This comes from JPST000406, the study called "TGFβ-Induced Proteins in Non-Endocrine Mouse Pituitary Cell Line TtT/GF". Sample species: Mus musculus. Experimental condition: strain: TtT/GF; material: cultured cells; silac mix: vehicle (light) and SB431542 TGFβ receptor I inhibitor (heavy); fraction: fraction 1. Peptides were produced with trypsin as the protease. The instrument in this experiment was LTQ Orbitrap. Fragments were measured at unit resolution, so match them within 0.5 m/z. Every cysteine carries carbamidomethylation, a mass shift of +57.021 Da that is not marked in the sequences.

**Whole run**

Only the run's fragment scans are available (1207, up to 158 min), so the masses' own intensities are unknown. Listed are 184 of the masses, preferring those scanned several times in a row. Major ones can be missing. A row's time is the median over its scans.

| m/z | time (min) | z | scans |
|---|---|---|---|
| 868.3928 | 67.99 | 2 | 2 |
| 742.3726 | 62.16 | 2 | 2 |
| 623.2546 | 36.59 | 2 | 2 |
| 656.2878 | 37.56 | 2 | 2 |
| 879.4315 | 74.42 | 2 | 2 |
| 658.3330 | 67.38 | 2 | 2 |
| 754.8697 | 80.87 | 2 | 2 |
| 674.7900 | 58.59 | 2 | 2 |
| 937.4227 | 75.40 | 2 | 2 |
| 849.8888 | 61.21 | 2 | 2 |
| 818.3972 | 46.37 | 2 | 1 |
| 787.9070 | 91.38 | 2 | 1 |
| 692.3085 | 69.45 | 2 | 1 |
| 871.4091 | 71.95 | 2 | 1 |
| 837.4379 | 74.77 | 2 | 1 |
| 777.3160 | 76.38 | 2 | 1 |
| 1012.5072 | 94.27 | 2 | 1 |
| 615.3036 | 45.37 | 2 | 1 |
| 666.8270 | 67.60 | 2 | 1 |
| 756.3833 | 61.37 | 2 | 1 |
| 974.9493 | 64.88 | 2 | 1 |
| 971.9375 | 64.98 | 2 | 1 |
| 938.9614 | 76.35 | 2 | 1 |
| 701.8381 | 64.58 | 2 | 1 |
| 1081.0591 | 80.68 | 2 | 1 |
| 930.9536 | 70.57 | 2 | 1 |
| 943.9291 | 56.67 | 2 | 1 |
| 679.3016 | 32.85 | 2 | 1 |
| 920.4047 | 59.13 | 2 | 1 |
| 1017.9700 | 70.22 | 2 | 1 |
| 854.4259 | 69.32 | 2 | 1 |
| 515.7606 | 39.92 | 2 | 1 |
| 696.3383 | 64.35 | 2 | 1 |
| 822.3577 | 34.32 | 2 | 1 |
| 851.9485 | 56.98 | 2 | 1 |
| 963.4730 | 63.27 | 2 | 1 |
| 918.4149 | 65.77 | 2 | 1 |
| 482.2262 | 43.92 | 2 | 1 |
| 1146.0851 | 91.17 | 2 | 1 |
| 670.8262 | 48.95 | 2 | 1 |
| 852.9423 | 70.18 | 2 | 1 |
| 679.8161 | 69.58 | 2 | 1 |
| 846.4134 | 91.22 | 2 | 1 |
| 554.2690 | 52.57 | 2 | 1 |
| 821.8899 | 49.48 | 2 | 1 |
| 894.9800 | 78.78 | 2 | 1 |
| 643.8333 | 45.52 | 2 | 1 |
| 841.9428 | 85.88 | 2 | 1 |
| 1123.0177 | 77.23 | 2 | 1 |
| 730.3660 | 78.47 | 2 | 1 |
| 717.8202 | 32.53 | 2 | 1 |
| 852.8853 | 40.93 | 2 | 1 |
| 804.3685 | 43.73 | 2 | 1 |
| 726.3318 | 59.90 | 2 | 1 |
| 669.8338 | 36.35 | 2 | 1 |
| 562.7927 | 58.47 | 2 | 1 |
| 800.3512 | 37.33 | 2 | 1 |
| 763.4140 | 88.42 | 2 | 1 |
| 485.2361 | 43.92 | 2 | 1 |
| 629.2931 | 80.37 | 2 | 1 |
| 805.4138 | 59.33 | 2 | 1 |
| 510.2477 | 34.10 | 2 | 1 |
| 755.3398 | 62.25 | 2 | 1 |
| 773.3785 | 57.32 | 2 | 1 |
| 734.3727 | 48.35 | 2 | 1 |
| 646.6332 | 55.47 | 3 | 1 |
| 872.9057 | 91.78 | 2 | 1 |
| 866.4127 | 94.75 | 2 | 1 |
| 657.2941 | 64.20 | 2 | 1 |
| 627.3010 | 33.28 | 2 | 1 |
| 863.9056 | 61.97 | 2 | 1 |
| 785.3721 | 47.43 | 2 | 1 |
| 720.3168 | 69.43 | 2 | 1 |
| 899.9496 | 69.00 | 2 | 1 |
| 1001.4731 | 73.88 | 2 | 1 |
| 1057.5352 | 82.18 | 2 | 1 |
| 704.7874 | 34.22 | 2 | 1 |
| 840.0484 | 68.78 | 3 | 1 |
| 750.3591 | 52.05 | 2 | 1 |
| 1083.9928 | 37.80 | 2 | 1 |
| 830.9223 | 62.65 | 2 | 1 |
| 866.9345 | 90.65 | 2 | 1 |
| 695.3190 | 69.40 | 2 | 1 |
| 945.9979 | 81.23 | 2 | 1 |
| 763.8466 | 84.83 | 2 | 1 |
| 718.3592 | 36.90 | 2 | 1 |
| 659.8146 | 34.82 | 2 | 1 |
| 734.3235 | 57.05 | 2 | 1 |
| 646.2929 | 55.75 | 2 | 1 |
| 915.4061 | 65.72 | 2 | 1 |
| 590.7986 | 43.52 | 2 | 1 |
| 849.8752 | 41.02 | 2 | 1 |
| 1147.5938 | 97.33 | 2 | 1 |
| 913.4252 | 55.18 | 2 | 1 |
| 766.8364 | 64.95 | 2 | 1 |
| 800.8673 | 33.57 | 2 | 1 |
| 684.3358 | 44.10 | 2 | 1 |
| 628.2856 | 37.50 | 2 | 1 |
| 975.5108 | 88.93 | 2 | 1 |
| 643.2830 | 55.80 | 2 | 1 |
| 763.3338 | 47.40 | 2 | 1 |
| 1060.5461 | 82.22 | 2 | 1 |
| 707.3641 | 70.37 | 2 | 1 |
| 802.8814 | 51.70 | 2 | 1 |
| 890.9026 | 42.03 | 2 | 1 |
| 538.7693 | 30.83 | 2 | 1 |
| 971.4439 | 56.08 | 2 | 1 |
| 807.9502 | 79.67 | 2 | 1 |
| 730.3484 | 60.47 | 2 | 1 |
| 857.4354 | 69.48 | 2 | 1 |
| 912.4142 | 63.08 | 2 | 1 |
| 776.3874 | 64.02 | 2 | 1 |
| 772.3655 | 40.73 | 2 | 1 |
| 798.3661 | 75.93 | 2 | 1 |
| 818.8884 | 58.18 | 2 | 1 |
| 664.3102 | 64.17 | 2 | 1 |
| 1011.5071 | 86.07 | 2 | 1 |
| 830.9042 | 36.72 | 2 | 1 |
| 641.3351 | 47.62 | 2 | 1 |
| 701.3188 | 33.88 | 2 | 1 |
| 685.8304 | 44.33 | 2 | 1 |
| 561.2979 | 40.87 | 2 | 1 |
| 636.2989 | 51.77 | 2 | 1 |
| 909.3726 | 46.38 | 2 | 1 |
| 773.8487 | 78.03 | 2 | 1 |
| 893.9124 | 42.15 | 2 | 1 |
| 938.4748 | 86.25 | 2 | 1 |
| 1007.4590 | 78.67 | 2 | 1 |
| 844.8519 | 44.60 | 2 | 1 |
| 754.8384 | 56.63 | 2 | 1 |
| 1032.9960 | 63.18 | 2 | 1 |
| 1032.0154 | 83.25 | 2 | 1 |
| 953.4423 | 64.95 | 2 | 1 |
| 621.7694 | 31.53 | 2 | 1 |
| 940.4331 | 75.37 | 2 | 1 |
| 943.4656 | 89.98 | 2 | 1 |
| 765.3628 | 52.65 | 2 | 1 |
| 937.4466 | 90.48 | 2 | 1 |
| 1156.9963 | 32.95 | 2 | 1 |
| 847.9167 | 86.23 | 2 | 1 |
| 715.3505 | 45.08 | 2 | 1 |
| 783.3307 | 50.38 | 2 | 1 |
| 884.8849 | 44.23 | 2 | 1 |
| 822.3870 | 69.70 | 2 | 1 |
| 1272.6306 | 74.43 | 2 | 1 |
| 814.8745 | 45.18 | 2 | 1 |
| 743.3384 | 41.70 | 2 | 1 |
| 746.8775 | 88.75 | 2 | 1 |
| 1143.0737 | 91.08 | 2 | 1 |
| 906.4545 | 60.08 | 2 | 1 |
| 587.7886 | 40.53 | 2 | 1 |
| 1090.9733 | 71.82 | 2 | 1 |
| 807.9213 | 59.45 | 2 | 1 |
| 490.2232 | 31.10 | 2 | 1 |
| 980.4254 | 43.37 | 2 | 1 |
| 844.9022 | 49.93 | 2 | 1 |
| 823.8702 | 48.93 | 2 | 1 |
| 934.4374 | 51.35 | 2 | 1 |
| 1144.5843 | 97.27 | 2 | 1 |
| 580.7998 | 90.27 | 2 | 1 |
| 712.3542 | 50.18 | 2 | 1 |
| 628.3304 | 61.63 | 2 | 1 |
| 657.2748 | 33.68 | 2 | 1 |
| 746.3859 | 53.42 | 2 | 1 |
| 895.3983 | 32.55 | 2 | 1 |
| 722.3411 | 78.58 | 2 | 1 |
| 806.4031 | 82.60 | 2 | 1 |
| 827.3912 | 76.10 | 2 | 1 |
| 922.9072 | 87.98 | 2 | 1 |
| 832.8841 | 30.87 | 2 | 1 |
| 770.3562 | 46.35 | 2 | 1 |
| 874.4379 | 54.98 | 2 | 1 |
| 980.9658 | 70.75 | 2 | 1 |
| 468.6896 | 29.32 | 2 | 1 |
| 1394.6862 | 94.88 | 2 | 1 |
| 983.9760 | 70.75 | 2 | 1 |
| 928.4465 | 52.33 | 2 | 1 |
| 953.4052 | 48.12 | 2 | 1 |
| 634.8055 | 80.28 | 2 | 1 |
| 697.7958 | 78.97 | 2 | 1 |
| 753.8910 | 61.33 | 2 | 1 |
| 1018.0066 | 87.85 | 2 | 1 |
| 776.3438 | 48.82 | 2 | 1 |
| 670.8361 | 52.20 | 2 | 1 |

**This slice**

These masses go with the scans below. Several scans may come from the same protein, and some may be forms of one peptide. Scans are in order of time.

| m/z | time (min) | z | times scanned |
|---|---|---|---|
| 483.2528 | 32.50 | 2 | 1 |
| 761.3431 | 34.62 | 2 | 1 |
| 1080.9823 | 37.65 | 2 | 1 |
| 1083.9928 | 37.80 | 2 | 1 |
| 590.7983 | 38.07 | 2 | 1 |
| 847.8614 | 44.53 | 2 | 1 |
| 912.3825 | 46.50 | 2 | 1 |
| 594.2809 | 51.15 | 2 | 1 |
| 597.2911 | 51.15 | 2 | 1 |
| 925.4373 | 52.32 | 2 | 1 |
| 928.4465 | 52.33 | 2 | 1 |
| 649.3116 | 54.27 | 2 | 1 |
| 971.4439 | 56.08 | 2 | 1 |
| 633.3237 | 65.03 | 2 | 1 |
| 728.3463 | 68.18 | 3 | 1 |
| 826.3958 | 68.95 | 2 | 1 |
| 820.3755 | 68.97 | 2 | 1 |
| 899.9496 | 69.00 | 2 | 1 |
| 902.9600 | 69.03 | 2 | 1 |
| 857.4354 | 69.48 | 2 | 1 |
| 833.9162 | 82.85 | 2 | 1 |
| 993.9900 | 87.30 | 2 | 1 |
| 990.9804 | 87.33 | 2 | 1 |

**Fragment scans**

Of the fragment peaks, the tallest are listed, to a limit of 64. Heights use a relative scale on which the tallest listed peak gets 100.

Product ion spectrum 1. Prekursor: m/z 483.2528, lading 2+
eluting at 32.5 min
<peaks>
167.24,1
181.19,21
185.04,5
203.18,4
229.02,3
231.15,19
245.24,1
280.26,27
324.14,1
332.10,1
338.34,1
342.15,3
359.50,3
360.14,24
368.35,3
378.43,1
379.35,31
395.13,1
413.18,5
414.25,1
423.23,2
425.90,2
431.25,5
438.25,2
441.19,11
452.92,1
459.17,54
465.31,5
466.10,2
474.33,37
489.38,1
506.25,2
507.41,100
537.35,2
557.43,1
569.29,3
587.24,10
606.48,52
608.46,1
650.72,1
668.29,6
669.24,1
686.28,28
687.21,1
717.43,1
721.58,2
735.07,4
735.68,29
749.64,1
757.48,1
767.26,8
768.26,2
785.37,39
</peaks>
Marked peaks:
181.19 y_1 +R[Label:13C(6)]
280.26 y_2 +V
379.35 y_3 +V
507.41 y_4 +Q
606.48 y_5 +V
735.68 y_6 +E
368.35 y_6++
231.15 b_2 +DD
360.14 b_3 +E
459.17 b_4 +V
587.24 b_5 +Q
686.28 b_6 +V
785.37 b_7 +V
342.15 b_3-H2O
441.19 b_4-H2O
569.29 b_5-H2O
668.29 b_6-H2O
767.26 b_7-H2O
203.18 a_2
431.25 a_4
474.33 precursor-H2O++
687.21 b_6 isotope
768.26 b_7-H2O isotope
Proposed sequence: DDEVQVVR[Label:13C(6)]
Confidence: 99%
From: Large ribosomal subunit protein uL24 (Rpl26, P61255)

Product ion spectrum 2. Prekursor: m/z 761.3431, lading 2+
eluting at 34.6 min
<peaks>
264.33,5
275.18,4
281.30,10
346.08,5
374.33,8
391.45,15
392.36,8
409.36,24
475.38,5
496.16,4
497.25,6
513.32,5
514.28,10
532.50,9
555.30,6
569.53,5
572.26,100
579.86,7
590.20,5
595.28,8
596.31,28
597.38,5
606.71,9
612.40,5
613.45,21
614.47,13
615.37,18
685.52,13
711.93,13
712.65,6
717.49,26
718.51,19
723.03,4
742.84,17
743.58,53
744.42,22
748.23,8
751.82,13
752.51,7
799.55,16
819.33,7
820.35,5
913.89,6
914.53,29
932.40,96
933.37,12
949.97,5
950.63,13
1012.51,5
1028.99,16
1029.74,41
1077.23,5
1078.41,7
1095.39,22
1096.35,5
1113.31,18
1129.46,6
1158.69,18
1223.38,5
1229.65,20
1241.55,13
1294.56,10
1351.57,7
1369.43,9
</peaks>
Marked peaks:
281.30 y_2 +QK[Label:13C(6)]
409.36 y_3 +Q
572.26 y_4 +Y
685.52 y_5 +I
799.55 y_6 +N
914.53 y_7 +D
1029.74 y_8 +D
1158.69 y_9 +E
579.86 y_9++
1229.65 y_10 +A
615.37 y_10++
1241.55 b_10
264.33 y_2-NH3
555.30 y_4-NH3
1012.51 y_8-NH3
275.18 b_2-H2O
475.38 b_4-H2O
590.20 b_5-H2O
819.33 b_7-H2O
932.40 b_8-H2O
1351.57 b_11-H2O
752.51 precursor-H2O++
933.37 b_8-H2O isotope
Proposed sequence: EYAEDDNIYQQK[Label:13C(6)]
Confidence: 99%
From: Ubiquitin thioesterase OTUB1 (Otub1, Q7TQI3)

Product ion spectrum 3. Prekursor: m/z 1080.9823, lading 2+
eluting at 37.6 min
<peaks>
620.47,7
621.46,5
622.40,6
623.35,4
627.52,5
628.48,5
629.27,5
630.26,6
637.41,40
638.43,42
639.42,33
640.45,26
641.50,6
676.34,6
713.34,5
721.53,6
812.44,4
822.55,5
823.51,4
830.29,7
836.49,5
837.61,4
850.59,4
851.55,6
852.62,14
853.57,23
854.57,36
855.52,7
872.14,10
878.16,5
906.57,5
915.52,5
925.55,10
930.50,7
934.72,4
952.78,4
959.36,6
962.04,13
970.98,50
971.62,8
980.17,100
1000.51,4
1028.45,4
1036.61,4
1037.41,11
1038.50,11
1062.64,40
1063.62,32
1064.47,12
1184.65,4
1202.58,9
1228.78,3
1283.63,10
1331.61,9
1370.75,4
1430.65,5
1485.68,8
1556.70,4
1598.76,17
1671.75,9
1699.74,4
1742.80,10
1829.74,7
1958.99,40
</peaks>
Marked peaks:
676.34 y_7
1202.58 y_12
1331.61 y_13 +E
1430.65 y_14 +V
1598.76 y_16 +PA
1699.74 y_17 +T
850.59 y_17++
930.50 y_18++ +C
830.29 b_8
1184.65 b_11 +EKP
1283.63 b_12 +V
1370.75 b_13 +S
1485.68 b_14 +D
1556.70 b_15 +A
1671.75 b_16 +D
1742.80 b_17 +A
872.14 b_17++
1829.74 b_18 +S
1958.99 b_19 +E
980.17 b_19++
1028.45 b_20++ +P
713.34 b_7-H2O
812.44 b_8-H2O
970.98 b_19-H2O++
Proposed sequence: VSDCTPAVEKPVSDADASEPS
Confidence: 99%
From: Golgi reassembly-stacking protein 2 (Gorasp2, Q99JX3)

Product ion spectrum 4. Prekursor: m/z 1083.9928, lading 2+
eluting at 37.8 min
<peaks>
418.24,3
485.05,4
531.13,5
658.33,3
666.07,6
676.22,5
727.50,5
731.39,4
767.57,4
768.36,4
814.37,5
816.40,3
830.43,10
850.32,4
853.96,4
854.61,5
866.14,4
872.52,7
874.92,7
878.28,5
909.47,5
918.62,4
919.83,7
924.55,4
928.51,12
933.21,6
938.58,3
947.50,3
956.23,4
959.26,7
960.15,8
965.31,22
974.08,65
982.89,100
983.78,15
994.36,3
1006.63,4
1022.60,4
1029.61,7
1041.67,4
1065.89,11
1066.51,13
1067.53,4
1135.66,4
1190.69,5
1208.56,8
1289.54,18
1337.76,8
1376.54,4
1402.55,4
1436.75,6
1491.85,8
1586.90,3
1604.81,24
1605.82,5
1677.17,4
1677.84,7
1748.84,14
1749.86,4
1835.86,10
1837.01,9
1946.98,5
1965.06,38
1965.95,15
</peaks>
Compared with scan 3, this peptide measures about 6.02 Da heavier. Recurring here: scan 3's b_8 and y_7. Shifted by that mass, divided by the ion's charge: scan 3's b_12 to 1289.54, b_14 to 1491.85, b_16 to 1677.84, b_17 to 1748.84, b_17++ to 874.92.
Marked peaks:
676.22 y_7
878.28 y_9 +SD
1208.56 y_12 +K[Label:13C(6)]PV
1337.76 y_13 +E
1436.75 y_14 +V
1604.81 y_16 +PA
731.39 b_7
830.43 b_8 +V
1289.54 b_12
1491.85 b_14 +SD
1677.84 b_16 +AD
1748.84 b_17 +A
874.92 b_17++
1835.86 b_18 +S
1965.06 b_19 +E
982.89 b_19++
658.33 y_7-H2O
1586.90 y_16-H2O
1946.98 b_19-H2O
974.08 b_19-H2O++
1605.82 y_16 isotope
1749.86 b_17 isotope
1837.01 b_18 isotope
1965.95 b_19 isotope
Proposed sequence: VSDCTPAVEK[Label:13C(6)]PVSDADASEPS
Confidence: 99%
From: Golgi reassembly-stacking protein 2 (Gorasp2, Q99JX3)

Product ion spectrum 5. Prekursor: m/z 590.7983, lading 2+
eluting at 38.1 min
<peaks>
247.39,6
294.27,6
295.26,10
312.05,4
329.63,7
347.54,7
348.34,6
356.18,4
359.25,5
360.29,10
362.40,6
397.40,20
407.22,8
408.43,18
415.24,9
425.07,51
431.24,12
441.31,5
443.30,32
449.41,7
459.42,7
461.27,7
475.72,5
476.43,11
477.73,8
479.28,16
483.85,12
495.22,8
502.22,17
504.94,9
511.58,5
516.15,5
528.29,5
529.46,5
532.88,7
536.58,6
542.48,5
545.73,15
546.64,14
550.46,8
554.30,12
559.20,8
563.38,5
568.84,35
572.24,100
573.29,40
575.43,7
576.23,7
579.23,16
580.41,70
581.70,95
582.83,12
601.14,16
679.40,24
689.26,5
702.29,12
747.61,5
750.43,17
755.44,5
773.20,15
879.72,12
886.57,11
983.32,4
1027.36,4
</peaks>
Marked peaks:
295.26 y_2 +NR[Label:13C(6)]
408.43 y_3 +L
479.28 y_4 +A
580.41 y_5 +T
679.40 y_6 +V
750.43 y_7 +A
879.72 y_8 +E
475.72 y_9++ +A
431.24 b_4
502.22 b_5 +A
601.14 b_6 +V
702.29 b_7 +T
773.20 b_8 +A
886.57 b_9 +L
461.27 y_4-H2O
563.38 y_5-NH3
755.44 b_8-H2O
983.32 b_10-NH3
581.70 precursor-H2O++
Proposed sequence: DDAEAVTALNR[Label:13C(6)]
Confidence: 99%
From: TBC1 domain family member 8B (Tbc1d8b, A3KGB4)

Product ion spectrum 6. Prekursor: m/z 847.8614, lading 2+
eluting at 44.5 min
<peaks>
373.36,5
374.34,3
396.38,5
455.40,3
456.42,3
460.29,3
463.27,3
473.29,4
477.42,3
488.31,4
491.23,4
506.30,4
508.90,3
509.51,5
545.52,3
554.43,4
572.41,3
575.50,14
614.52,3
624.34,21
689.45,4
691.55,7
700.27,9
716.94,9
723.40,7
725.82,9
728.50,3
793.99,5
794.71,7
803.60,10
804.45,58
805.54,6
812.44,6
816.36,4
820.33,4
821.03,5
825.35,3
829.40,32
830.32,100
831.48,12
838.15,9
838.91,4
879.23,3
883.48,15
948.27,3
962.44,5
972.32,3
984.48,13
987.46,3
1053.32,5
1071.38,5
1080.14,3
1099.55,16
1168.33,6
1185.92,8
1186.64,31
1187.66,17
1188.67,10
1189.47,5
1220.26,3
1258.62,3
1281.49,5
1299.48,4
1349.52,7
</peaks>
Marked peaks:
396.38 y_4
624.34 y_6 +DL
723.40 y_7 +V
883.48 y_8 +C
984.48 y_9 +T
1099.55 y_10 +D
1186.64 y_11 +S
725.82 y_13++ +TY
812.44 b_7
972.32 b_8 +C
1071.38 b_9 +V
1299.48 b_11 +DL
716.94 y_13-H2O++
491.23 b_4-H2O
1281.49 b_11-H2O
1187.66 y_11 isotope
Proposed sequence: EDTYSDTCVDLGGEK[Label:13C(6)]
Confidence: 99%
From: Nuclear pore complex protein Nup133 (Nup133, Q8R0G9)

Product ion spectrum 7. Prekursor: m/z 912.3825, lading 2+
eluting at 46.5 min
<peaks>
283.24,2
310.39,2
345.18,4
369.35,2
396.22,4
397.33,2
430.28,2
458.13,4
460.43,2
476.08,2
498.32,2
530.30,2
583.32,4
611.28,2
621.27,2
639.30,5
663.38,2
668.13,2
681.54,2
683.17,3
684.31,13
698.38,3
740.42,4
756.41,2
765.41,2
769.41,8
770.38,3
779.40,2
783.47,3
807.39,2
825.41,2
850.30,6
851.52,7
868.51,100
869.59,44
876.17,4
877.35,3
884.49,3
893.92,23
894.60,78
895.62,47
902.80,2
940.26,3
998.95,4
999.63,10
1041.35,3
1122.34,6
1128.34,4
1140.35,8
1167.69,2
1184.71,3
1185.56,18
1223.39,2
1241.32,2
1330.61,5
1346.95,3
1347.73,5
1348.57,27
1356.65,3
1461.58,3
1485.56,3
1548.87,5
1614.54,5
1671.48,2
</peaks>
Marked peaks:
583.32 y_5
684.31 y_6 +T
783.47 y_7 +V
884.49 y_8 +T
999.63 y_9 +D
1128.34 y_10 +E
1185.56 y_11 +G
1348.57 y_12 +Y
1461.58 y_13 +I
1548.87 y_14 +S
639.30 b_5
825.41 b_7 +GE
940.26 b_8 +D
1041.35 b_9 +T
1140.35 b_10 +V
1356.65 b_12 +TD
1485.56 b_13 +E
1614.54 b_14 +E
765.41 y_7-H2O
1330.61 y_12-H2O
345.18 b_3-H2O
458.13 b_4-H2O
621.27 b_5-H2O
807.39 b_7-H2O
1122.34 b_10-H2O
1223.39 b_11-H2O
Proposed sequence: DCSIYGEDTVTDEEGK[Label:13C(6)]
Confidence: 99%
From: BOS complex subunit NOMO1 (Nomo1, Q6GQT9)

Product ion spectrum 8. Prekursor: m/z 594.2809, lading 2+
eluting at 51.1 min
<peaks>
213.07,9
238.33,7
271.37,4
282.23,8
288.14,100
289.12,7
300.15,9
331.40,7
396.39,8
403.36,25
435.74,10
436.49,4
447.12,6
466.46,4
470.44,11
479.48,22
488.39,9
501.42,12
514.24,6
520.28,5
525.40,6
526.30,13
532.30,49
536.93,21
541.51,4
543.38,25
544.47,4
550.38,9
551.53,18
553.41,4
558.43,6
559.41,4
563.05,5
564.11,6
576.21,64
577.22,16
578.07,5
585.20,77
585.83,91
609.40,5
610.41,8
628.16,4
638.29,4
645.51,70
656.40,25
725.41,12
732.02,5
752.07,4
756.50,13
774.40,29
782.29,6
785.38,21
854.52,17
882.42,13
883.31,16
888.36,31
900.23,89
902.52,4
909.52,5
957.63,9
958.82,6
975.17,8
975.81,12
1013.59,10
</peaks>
Marked peaks:
288.14 y_2 +LR
403.36 y_3 +D
532.30 y_4 +E
645.51 y_5 +L
774.40 y_6 +E
888.36 y_7 +N
488.39 y_8++ +S
536.93 y_9++ +P
213.07 b_2 +DP
300.15 b_3 +S
543.38 b_5 +NE
656.40 b_6 +L
785.38 b_7 +E
900.23 b_8 +D
1013.59 b_9 +L
271.37 y_2-NH3
514.24 y_4-H2O
756.50 y_6-H2O
479.48 y_8-H2O++
282.23 b_3-H2O
396.39 b_4-H2O
526.30 b_5-NH3
638.29 b_6-H2O
882.42 b_8-H2O
883.31 b_8-NH3
585.20 precursor-H2O++
544.47 b_5 isotope
Proposed sequence: DPSNELEDLR
Confidence: 99%
From: Nesprin-3 (Syne3, Q4FZC9)

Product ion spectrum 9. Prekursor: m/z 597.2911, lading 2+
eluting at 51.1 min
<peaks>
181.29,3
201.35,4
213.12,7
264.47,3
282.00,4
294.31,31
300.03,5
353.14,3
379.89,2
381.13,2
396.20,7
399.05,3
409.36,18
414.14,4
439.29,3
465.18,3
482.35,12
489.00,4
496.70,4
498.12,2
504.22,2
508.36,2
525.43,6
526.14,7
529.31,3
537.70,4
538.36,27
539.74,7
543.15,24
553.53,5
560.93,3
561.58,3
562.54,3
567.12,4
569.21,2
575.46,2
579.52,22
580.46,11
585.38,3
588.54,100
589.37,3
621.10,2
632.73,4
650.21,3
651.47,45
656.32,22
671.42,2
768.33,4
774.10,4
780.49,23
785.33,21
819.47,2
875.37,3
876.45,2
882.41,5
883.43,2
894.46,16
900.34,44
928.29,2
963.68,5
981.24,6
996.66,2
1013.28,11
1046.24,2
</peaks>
Against scan 8, the neutral mass is about 6.02 Da heavier. Recurring here: that scan's b_2, b_3, b_5, b_6, b_7, b_8 and b_9. Moved by the same mass: that scan's y_2 to 294.31, y_3 to 409.36, y_4 to 538.36, y_5 to 651.47, y_6 to 780.49.
Marked peaks:
181.29 y_1 +R[Label:13C(6)]
294.31 y_2 +L
409.36 y_3 +D
538.36 y_4 +E
651.47 y_5 +L
780.49 y_6 +E
894.46 y_7 +N
213.12 b_2 +DP
300.03 b_3 +S
414.14 b_4 +N
543.15 b_5 +E
656.32 b_6 +L
785.33 b_7 +E
900.34 b_8 +D
1013.28 b_9 +L
482.35 y_8-H2O++
282.00 b_3-H2O
396.20 b_4-H2O
526.14 b_5-NH3
768.33 b_7-NH3
882.41 b_8-H2O
588.54 precursor-H2O++
Proposed sequence: DPSNELEDLR[Label:13C(6)]
Confidence: 99%
From: Nesprin-3 (Syne3, Q4FZC9)

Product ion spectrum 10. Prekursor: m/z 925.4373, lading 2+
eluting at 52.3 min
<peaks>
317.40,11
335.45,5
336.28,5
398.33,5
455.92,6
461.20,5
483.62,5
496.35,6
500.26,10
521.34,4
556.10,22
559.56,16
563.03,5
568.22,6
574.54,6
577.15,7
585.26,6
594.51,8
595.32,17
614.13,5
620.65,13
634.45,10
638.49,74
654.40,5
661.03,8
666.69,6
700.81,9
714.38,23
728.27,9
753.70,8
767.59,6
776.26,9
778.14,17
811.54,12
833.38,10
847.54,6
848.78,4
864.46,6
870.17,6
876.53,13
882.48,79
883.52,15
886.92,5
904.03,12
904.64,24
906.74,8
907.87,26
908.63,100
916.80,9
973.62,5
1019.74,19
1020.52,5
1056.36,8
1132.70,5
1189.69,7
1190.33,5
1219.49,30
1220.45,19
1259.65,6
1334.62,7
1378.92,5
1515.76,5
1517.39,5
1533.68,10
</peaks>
Marked peaks:
317.40 y_3 +VAK
574.54 y_6 +TGV
776.26 y_8 +DS
847.54 y_9 +A
904.64 y_10 +G
1019.74 y_11 +D
1132.70 y_12 +L
1219.49 y_13 +S
1189.69 b_12
1533.68 b_16
398.33 y_4-H2O
500.26 b_5-H2O
1056.36 b_11-H2O
1515.76 b_16-H2O
916.80 precursor-H2O++
1220.45 y_13 isotope
Proposed sequence: EEDGSLSLDGADSTGVVAK
Confidence: 99%
From: Transcription intermediary factor 1-beta (Trim28, Q62318)

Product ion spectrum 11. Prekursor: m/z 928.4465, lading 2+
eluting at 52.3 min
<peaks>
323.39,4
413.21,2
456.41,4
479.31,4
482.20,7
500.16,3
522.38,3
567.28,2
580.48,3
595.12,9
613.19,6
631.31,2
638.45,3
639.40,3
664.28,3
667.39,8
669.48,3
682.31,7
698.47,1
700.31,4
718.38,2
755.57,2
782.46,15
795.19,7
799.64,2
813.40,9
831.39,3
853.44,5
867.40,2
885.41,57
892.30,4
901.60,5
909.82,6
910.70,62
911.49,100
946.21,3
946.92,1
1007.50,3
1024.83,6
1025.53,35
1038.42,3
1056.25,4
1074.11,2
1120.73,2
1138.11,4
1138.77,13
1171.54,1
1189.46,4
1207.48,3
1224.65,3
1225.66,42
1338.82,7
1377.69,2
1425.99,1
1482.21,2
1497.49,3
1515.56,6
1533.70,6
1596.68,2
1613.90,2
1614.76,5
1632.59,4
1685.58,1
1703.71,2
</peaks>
Relative to scan 10, the neutral mass is about 6.02 Da heavier. The peaks in common include that scan's b_12 and b_16. Moved by the same mass: scan 10's y_3 to 323.39, y_6 to 580.48, y_8 to 782.46, y_9 to 853.44, y_10 to 910.70.
Marked peaks:
323.39 y_3 +VAK[Label:13C(6)]
479.31 y_5 +GV
580.48 y_6 +T
667.39 y_7 +S
782.46 y_8 +D
853.44 y_9 +A
910.70 y_10 +G
1025.53 y_11 +D
1138.77 y_12 +L
1225.66 y_13 +S
1338.82 y_14 +L
799.64 y_17++ +DGS
631.31 b_6
718.38 b_7 +S
831.39 b_8 +L
1189.46 b_12
1533.70 b_16
1703.71 b_18 +VA
1007.50 y_11-H2O
413.21 b_4-H2O
500.16 b_5-H2O
613.19 b_6-H2O
700.31 b_7-H2O
813.40 b_8-H2O
1171.54 b_12-H2O
1614.76 b_17-H2O
Proposed sequence: EEDGSLSLDGADSTGVVAK[Label:13C(6)]
Confidence: 99%
From: Transcription intermediary factor 1-beta (Trim28, Q62318)

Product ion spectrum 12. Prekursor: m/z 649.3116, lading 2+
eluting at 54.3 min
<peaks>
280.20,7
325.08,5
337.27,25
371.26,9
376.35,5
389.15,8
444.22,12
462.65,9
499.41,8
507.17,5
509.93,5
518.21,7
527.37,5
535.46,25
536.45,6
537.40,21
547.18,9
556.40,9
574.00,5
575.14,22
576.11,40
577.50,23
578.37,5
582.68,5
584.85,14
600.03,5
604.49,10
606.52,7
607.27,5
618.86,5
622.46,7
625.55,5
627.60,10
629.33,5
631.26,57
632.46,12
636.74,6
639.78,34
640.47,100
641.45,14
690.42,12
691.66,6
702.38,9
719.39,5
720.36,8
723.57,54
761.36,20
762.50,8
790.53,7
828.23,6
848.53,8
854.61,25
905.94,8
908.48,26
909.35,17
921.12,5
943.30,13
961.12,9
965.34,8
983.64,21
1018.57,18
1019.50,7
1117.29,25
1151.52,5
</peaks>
Marked peaks:
280.20 y_2 +VR[Label:13C(6)]
337.27 y_3 +G
537.40 y_5 +SL
723.57 y_7 +AD
854.61 y_8 +M
983.64 y_9 +E
556.40 y_10++ +Q
444.22 b_4
575.14 b_5 +M
761.36 b_7 +AD
848.53 b_8 +S
1018.57 b_10 +LG
629.33 b_6-NH3
943.30 b_9-H2O
640.47 precursor-H2O++
762.50 b_7 isotope
1019.50 b_10 isotope
Proposed sequence: DAQEMADSLGVR[Label:13C(6)]
Confidence: 99%
From: Eukaryotic translation initiation factor 5B (Eif5b, Q05D44)

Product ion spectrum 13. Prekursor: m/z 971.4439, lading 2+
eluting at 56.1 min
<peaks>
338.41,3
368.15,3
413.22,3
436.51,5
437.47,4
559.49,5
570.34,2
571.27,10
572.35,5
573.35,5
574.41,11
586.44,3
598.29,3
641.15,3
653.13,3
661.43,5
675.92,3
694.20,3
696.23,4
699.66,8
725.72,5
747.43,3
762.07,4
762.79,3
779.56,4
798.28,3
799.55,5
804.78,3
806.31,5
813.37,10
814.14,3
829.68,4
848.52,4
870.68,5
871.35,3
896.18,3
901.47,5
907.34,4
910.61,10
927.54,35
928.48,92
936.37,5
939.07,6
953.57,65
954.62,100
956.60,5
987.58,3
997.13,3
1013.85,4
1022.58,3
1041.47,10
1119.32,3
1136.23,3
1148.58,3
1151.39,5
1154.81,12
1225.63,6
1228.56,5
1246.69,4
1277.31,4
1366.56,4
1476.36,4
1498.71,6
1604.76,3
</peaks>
Marked peaks:
338.41 y_3 +ANK[Label:13C(6)]
696.23 y_6 +DDQ
910.61 y_8 +TL
1041.47 y_9 +M
1154.81 y_10 +L
1225.63 y_11 +A
1498.71 y_14 +GSE
901.47 b_9
1246.69 b_12 +MTL
1604.76 b_15 +DDQ
570.34 b_6-H2O
571.27 b_6-NH3
1228.56 b_12-H2O
572.35 b_6-NH3 isotope
Proposed sequence: AEENGSEALMTLDDQANK[Label:13C(6)]
Confidence: 99%
From: Disabled homolog 2 (Dab2, P98078)

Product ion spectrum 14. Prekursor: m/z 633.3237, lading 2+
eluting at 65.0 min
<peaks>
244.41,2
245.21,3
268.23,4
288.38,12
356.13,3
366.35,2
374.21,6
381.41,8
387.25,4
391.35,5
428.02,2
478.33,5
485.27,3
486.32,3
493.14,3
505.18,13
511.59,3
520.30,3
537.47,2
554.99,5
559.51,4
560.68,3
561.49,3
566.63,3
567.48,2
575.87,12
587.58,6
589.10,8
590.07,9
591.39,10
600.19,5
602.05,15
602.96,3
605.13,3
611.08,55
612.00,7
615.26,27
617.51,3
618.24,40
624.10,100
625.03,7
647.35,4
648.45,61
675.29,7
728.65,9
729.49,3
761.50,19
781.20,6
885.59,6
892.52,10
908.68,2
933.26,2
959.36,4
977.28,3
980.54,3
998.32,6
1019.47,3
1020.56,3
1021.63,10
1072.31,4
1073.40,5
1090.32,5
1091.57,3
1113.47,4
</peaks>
Marked peaks:
268.23 y_2 +DK[Label:13C(6)]
591.39 y_5 +PIL
648.45 y_6 +G
761.50 y_7 +I
892.52 y_8 +M
1021.63 y_9 +E
575.87 y_10++ +E
245.21 b_2 +DE
374.21 b_3 +E
505.18 b_4 +M
618.24 b_5 +I
675.29 b_6 +G
1113.47 b_10
356.13 b_3-H2O
600.19 b_5-H2O
980.54 b_9-H2O
381.41 y_3 or y_7++
624.10 precursor-H2O++
Proposed sequence: DEEMIGPILDK[Label:13C(6)]
Confidence: 99%
From: Obg-like ATPase 1 (Ola1, Q9CZ30)

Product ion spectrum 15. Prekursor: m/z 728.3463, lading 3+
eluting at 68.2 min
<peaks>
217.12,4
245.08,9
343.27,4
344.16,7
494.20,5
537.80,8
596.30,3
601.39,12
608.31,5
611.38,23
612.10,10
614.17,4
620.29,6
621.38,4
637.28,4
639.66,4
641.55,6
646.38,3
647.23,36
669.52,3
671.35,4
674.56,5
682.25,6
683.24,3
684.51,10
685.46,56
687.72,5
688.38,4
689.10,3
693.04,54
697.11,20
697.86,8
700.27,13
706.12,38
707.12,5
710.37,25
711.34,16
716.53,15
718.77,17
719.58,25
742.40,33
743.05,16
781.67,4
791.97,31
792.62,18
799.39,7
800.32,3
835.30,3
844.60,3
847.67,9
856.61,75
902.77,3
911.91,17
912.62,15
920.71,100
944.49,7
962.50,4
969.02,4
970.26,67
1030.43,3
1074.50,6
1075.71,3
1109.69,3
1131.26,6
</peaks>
Marked peaks:
1074.50 y_10
537.80 y_10++
611.38 y_11++ +F
693.04 y_12++ +Y
742.40 y_13++ +V
791.97 y_14++ +V
856.61 y_15++ +E
920.71 y_16++ +Q
970.26 y_17++ +V
647.23 y_17+++
245.08 b_2 +DE
344.16 b_3 +V
601.39 b_5 +QE
700.27 b_6 +V
799.39 b_7 +V
962.50 b_8 +Y
1109.69 b_9 +F
847.67 y_15-H2O++
682.25 b_6-H2O
944.49 b_8-H2O
217.12 a_2
911.91 y_16-NH3++ or y_16-H2O++
800.32 b_7 isotope
Proposed sequence: DEVQEVVYFPAVDHDAESK[Label:13C(6)]
Confidence: 90%
From: Secernin-1 (Scrn1, Q9CZC8)

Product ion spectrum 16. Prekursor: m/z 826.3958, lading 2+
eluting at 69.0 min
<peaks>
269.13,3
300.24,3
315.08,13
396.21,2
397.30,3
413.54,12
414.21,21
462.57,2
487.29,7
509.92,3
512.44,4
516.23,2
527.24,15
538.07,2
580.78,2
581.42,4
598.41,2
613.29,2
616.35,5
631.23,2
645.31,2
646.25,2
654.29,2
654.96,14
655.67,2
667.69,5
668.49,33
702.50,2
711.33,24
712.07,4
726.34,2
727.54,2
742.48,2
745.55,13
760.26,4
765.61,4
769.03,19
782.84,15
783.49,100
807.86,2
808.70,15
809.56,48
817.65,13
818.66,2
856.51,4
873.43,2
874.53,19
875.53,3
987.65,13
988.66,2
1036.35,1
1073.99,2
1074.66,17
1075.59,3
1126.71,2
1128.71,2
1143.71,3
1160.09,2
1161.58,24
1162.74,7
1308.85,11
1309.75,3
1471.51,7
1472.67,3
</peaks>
Marked peaks:
487.29 y_4
616.35 y_5 +E
745.55 y_6 +E
874.53 y_7 +E
987.65 y_8 +L
1074.66 y_9 +S
538.07 y_9++
1161.58 y_10 +S
581.42 y_10++
1308.85 y_11 +F
654.96 y_11++
711.33 y_12++ +I
769.03 y_13++ +D
413.54 y_3-NH3
856.51 y_7-H2O
1143.71 y_10-H2O
702.50 y_12-H2O++
817.65 precursor-H2O++
875.53 y_7 isotope
988.66 y_8 isotope
1075.59 y_9 isotope
1162.74 y_10 isotope
1309.75 y_11 isotope
Proposed sequence: DDIFSSLEEEGK[Label:13C(6)]DR[Label:13C(6)]
Confidence: 99%
From: Emerin (Emd, O08579)

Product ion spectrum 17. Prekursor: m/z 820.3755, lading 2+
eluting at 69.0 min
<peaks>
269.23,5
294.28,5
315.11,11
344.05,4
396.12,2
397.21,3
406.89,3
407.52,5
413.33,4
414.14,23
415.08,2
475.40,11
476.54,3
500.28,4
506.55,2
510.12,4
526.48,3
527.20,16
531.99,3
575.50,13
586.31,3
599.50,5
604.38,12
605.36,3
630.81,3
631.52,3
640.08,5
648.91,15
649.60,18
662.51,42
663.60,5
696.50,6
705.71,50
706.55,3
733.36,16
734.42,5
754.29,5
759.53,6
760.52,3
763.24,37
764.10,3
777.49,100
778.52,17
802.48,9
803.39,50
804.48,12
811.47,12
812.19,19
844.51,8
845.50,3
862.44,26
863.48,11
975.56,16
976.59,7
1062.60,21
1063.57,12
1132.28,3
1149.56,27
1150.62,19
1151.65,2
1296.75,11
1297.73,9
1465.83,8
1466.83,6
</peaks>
Compared with scan 16, this peptide measures about 12.04 Da lighter. Shifted by that mass: scan 16's y_4 to 475.40, y_5 to 604.38, y_6 to 733.36, y_7 to 862.44, y_8 to 975.56.
Marked peaks:
475.40 y_4
604.38 y_5 +E
733.36 y_6 +E
862.44 y_7 +E
975.56 y_8 +L
1062.60 y_9 +S
531.99 y_9++
1149.56 y_10 +S
575.50 y_10++
1296.75 y_11 +F
648.91 y_11++
705.71 y_12++ +I
763.24 y_13++ +D
1465.83 b_13
586.31 y_5-H2O
844.51 y_7-H2O
811.47 precursor-H2O++
476.54 y_4 isotope
605.36 y_5 isotope
734.42 y_6 isotope
863.48 y_7 isotope
976.59 y_8 isotope
1063.57 y_9 isotope
1150.62 y_10 isotope
1297.73 y_11 isotope
1466.83 b_13 isotope
Proposed sequence: DDIFSSLEEEGKDR
Confidence: 99%
From: Emerin (Emd, O08579)

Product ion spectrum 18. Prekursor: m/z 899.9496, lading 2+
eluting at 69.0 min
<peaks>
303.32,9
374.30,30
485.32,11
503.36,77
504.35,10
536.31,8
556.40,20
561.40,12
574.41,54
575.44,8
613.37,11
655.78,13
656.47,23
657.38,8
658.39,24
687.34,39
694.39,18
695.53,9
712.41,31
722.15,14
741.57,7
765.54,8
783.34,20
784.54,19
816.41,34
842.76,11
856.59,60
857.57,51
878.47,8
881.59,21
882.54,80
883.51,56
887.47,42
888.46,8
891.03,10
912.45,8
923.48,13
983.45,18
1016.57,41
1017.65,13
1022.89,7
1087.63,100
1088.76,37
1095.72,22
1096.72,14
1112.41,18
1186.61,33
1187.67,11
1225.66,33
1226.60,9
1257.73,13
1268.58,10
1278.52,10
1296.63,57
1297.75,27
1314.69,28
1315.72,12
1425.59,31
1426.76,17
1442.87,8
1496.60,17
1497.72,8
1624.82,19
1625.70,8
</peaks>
Marked peaks:
303.32 y_2 +QR
374.30 y_3 +A
503.36 y_4 +E
574.41 y_5 +A
687.34 y_6 +L
816.41 y_7 +E
887.47 y_8 +A
1016.57 y_9 +E
1087.63 y_10 +A
1186.61 y_11 +V
1257.73 y_12 +A
1314.69 y_13 +G
1442.87 y_14 +Q
722.15 y_14++
842.76 y_17++ +LGA
485.32 b_5
613.37 b_7 +GA
712.41 b_8 +V
783.34 b_9 +A
912.45 b_10 +E
983.45 b_11 +A
1112.41 b_12 +E
1225.66 b_13 +L
1296.63 b_14 +A
1425.59 b_15 +E
1624.82 b_17 +AQ
556.40 y_5-H2O
694.39 b_8-H2O
765.54 b_9-H2O
891.03 precursor-H2O++
504.35 y_4 isotope
575.44 y_5 isotope
695.53 b_8-H2O isotope
888.46 y_8 isotope
1017.65 y_9 isotope
1088.76 y_10 isotope
1187.67 y_11 isotope
1226.60 b_13 isotope
1297.75 b_14 isotope
1315.72 y_13 isotope
1426.76 b_15 isotope
1625.70 b_17 isotope
Proposed sequence: DLGAQGAVAEAELAEAQR
Confidence: 99%
From: Laminin subunit alpha-5 (Lama5, Q61001)

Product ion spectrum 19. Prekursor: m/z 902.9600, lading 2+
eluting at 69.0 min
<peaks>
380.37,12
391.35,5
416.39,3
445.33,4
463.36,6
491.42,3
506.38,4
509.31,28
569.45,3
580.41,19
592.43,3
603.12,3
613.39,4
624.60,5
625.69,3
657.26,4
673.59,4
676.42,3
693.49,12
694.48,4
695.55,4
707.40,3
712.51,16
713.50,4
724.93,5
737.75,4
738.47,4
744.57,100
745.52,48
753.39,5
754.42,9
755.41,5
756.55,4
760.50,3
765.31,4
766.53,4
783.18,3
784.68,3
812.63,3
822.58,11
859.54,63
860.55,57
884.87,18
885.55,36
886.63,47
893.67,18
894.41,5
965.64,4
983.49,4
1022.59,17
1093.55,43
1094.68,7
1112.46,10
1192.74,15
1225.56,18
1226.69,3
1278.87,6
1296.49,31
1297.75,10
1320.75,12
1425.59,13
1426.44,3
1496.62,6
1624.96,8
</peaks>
Relative to scan 18, this peptide measures about 6.02 Da heavier. Recurring here: that scan's b_7, b_8, b_11, b_12, b_13, b_14, b_15 and b_17. Shifted by that mass: scan 18's y_3 to 380.37, y_4 to 509.31, y_5 to 580.41, y_6 to 693.49, y_7 to 822.58.
Marked peaks:
380.37 y_3 +AQR[Label:13C(6)]
509.31 y_4 +E
580.41 y_5 +A
693.49 y_6 +L
822.58 y_7 +E
893.67 y_8 +A
1022.59 y_9 +E
1093.55 y_10 +A
1192.74 y_11 +V
1320.75 y_13 +GA
724.93 y_14++ +Q
760.50 y_15++ +A
613.39 b_7
712.51 b_8 +V
983.49 b_11 +AEA
1112.46 b_12 +E
1225.56 b_13 +L
1296.49 b_14 +A
1425.59 b_15 +E
1496.62 b_16 +A
1624.96 b_17 +Q
491.42 y_4-H2O
676.42 y_6-NH3
695.55 b_8-NH3
965.64 b_11-H2O
1278.87 b_14-H2O
713.50 b_8 isotope
1226.69 b_13 isotope
1426.44 b_15 isotope
Proposed sequence: DLGAQGAVAEAELAEAQR[Label:13C(6)]
Confidence: 99%
From: Laminin subunit alpha-5 (Lama5, Q61001)

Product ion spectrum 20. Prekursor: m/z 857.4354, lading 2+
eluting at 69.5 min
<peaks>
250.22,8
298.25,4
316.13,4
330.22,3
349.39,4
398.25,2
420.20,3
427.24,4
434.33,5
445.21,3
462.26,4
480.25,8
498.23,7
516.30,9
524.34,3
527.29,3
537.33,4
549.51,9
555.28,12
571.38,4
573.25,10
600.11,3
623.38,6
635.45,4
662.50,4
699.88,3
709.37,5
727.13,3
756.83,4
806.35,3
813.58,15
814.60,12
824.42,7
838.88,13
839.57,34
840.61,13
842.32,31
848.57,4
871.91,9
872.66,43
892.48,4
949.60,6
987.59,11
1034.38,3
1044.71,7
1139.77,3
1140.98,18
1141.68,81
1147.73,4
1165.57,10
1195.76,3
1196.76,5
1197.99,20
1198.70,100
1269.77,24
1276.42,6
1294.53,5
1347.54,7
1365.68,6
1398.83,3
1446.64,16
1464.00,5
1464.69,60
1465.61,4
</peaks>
Marked peaks:
250.22 y_2 +PK[Label:13C(6)]
349.39 y_3 +V
420.20 y_4 +A
549.51 y_5 +E
662.50 y_6 +L
872.66 y_8 +PL
987.59 y_9 +D
1044.71 y_10 +G
1141.68 y_11 +P
571.38 y_11++
1198.70 y_12 +G
600.11 y_12++
1269.77 y_13 +A
635.45 y_13++
1398.83 y_14 +E
699.88 y_14++
316.13 b_3 +EGE
445.21 b_4 +E
516.30 b_5 +A
573.25 b_6 +G
842.32 b_9 +PGD
1165.57 b_12 +PLL
1294.53 b_13 +E
1365.68 b_14 +A
1464.69 b_15 +V
298.25 b_3-H2O
427.24 b_4-H2O
498.23 b_5-H2O
555.28 b_6-H2O
709.37 b_8-H2O
824.42 b_9-H2O
1034.38 b_11-H2O
1347.54 b_14-H2O
1446.64 b_15-H2O
848.57 precursor-H2O++
1465.61 b_15 isotope
Proposed sequence: EGEEAGPGDPLLEAVPK[Label:13C(6)]
Confidence: 99%
From: Hsp90 co-chaperone Cdc37 (Cdc37, Q61081)

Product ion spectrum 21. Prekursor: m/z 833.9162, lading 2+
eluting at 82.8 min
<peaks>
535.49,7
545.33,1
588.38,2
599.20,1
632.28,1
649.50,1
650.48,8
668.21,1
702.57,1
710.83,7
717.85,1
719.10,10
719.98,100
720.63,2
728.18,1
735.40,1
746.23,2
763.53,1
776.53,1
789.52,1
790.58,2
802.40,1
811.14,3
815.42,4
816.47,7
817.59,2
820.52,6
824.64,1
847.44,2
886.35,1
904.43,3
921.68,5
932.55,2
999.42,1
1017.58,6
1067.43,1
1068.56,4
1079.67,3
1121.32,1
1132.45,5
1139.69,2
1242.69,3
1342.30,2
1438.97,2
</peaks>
Marked peaks:
535.49 y_5
650.48 y_6 +D
820.52 y_8 +GL
921.68 y_9 +T
1068.56 y_10 +F
1438.97 y_14
719.98 y_14++
847.44 b_8
1017.58 b_10 +GL
1132.45 b_11 +D
Proposed sequence: DIPSDAFTGLDPLGDK[Label:13C(6)]
Confidence: 99%
From: Disabled homolog 2 (Dab2, P98078)

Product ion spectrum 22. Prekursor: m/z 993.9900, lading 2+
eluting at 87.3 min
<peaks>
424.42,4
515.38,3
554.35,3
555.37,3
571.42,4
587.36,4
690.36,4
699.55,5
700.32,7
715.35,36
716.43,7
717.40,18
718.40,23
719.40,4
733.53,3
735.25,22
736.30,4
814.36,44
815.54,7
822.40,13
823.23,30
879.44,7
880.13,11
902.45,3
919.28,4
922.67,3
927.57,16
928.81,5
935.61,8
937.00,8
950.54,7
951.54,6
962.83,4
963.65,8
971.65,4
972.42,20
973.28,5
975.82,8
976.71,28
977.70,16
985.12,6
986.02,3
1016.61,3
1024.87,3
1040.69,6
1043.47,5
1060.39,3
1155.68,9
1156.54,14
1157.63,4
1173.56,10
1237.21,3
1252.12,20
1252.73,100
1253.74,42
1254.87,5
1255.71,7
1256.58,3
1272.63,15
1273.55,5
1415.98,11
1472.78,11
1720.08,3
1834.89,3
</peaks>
Marked peaks:
424.42 y_4
571.42 y_5 +F
715.35 y_7 +GS
927.57 y_9 +IV
1040.69 y_10 +L
1155.68 y_11 +D
1252.73 y_12 +P
1472.78 y_14 +GY
822.40 y_16++ +GN
880.13 y_17++ +D
735.25 b_7
1060.39 b_10 +PDL
1173.56 b_11 +I
1272.63 b_12 +V
1834.89 b_18
555.37 b_6-NH3
717.40 b_7-H2O
718.40 b_7-NH3
1043.47 b_10-NH3
1156.54 b_11-NH3
1255.71 b_12-NH3
814.36 y_8 or b_8-H2O
985.12 precursor-H2O++
716.43 y_7 isotope
719.40 b_7-NH3 isotope
736.30 b_7 isotope
1157.63 b_11-NH3 isotope
1253.74 y_12 isotope
1256.58 b_12-NH3 isotope
1273.55 b_12 isotope
Proposed sequence: DLDGNGYPDLIVGSFGVDK[Label:13C(6)]
Confidence: 99%
From: Integrin alpha-5 (Itga5, P11688)

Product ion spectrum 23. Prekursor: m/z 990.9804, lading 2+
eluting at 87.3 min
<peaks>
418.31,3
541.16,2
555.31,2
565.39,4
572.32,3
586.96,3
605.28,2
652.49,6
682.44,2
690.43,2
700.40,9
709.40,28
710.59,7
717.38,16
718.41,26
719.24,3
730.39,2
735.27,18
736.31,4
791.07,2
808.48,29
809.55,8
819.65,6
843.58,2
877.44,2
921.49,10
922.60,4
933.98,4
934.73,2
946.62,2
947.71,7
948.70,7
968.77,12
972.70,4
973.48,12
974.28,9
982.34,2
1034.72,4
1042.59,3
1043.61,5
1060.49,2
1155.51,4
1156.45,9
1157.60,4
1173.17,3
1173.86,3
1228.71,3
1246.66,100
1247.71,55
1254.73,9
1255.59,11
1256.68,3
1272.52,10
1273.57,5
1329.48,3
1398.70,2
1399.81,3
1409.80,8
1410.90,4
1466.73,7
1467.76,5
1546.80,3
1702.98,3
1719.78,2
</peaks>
Relative to scan 22, this peptide measures about 6.02 Da lighter. The peaks in common include that scan's b_7, b_10 and b_12. Moved by the same mass: scan 22's y_4 to 418.31, y_5 to 565.39, y_7 to 709.40, y_9 to 921.49, y_10 to 1034.72.
Marked peaks:
418.31 y_4
565.39 y_5 +F
652.49 y_6 +S
709.40 y_7 +G
808.48 y_8 +V
921.49 y_9 +I
1034.72 y_10 +L
1246.66 y_12 +PD
1409.80 y_13 +Y
1466.73 y_14 +G
791.07 y_15++ +N
819.65 y_16++ +G
572.32 b_6
735.27 b_7 +Y
1060.49 b_10 +PDL
1272.52 b_12 +IV
1719.78 b_17
1228.71 y_12-H2O
555.31 b_6-NH3
717.38 b_7-H2O
718.41 b_7-NH3
1042.59 b_10-H2O
1155.51 b_11-H2O
1156.45 b_11-NH3
1254.73 b_12-H2O
1255.59 b_12-NH3
1398.70 b_14-H2O
1546.80 b_15-NH3
710.59 y_7 isotope
719.24 b_7-NH3 isotope
736.31 b_7 isotope
809.55 y_8 isotope
922.60 y_9 isotope
1157.60 b_11-NH3 isotope
1247.71 y_12 isotope
1256.68 b_12-NH3 isotope
1273.57 b_12 isotope
1410.90 y_13 isotope
1467.76 y_14 isotope
Proposed sequence: DLDGNGYPDLIVGSFGVDK
Confidence: 99%
From: Integrin alpha-5 (Itga5, P11688)

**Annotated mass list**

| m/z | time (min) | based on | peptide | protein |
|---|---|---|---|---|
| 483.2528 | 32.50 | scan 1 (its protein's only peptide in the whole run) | DDEVQVVR[Label:13C(6)] | Rpl26 (rests on one peptide) |
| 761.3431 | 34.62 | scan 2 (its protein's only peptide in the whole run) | EYAEDDNIYQQK[Label:13C(6)] | Otub1 (rests on one peptide) |
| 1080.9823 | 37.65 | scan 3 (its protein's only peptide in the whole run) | VSDCTPAVEKPVSDADASEPS | Gorasp2 (rests on one peptide) |
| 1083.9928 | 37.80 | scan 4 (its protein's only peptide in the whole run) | VSDCTPAVEK[Label:13C(6)]PVSDADASEPS | Gorasp2 (rests on one peptide) |
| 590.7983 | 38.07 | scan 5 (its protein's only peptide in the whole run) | DDAEAVTALNR[Label:13C(6)] | Tbc1d8b (rests on one peptide) |
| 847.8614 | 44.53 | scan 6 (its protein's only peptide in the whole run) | EDTYSDTCVDLGGEK[Label:13C(6)] | Nup133 (rests on one peptide) |
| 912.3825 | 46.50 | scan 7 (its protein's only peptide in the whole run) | DCSIYGEDTVTDEEGK[Label:13C(6)] | Nomo1 (rests on one peptide) |
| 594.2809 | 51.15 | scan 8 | DPSNELEDLR | Syne3 |
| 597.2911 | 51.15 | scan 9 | DPSNELEDLR[Label:13C(6)] | Syne3 |
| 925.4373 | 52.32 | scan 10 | EEDGSLSLDGADSTGVVAK | Trim28 |
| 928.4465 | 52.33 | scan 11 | EEDGSLSLDGADSTGVVAK[Label:13C(6)] | Trim28 |
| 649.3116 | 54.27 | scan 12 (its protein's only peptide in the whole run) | DAQEMADSLGVR[Label:13C(6)] | Eif5b (rests on one peptide) |
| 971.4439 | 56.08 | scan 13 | AEENGSEALMTLDDQANK[Label:13C(6)] | Dab2 |
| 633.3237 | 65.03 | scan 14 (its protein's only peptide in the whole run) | DEEMIGPILDK[Label:13C(6)] | Ola1 (rests on one peptide) |
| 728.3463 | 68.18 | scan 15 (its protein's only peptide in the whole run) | DEVQEVVYFPAVDHDAESK[Label:13C(6)] | Scrn1 (rests on one peptide) |
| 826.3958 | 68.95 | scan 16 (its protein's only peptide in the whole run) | DDIFSSLEEEGK[Label:13C(6)]DR[Label:13C(6)] | Emd (rests on one peptide) |
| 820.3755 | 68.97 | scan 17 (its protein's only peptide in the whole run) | DDIFSSLEEEGKDR | Emd (rests on one peptide) |
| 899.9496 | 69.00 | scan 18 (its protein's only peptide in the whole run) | DLGAQGAVAEAELAEAQR | Lama5 (rests on one peptide) |
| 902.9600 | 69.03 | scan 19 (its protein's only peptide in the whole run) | DLGAQGAVAEAELAEAQR[Label:13C(6)] | Lama5 (rests on one peptide) |
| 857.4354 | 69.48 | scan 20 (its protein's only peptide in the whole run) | EGEEAGPGDPLLEAVPK[Label:13C(6)] | Cdc37 (rests on one peptide) |
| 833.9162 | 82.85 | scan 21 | DIPSDAFTGLDPLGDK[Label:13C(6)] | Dab2 |
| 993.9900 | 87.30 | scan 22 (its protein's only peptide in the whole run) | DLDGNGYPDLIVGSFGVDK[Label:13C(6)] | Itga5 (rests on one peptide) |
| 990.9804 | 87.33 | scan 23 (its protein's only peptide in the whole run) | DLDGNGYPDLIVGSFGVDK | Itga5 (rests on one peptide) |

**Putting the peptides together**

- Scans 13 and 21: 2 peptides of Disabled homolog 2 (Dab2, P98078). These scans cover residues 188-205 and 629-644 of its 766 residues.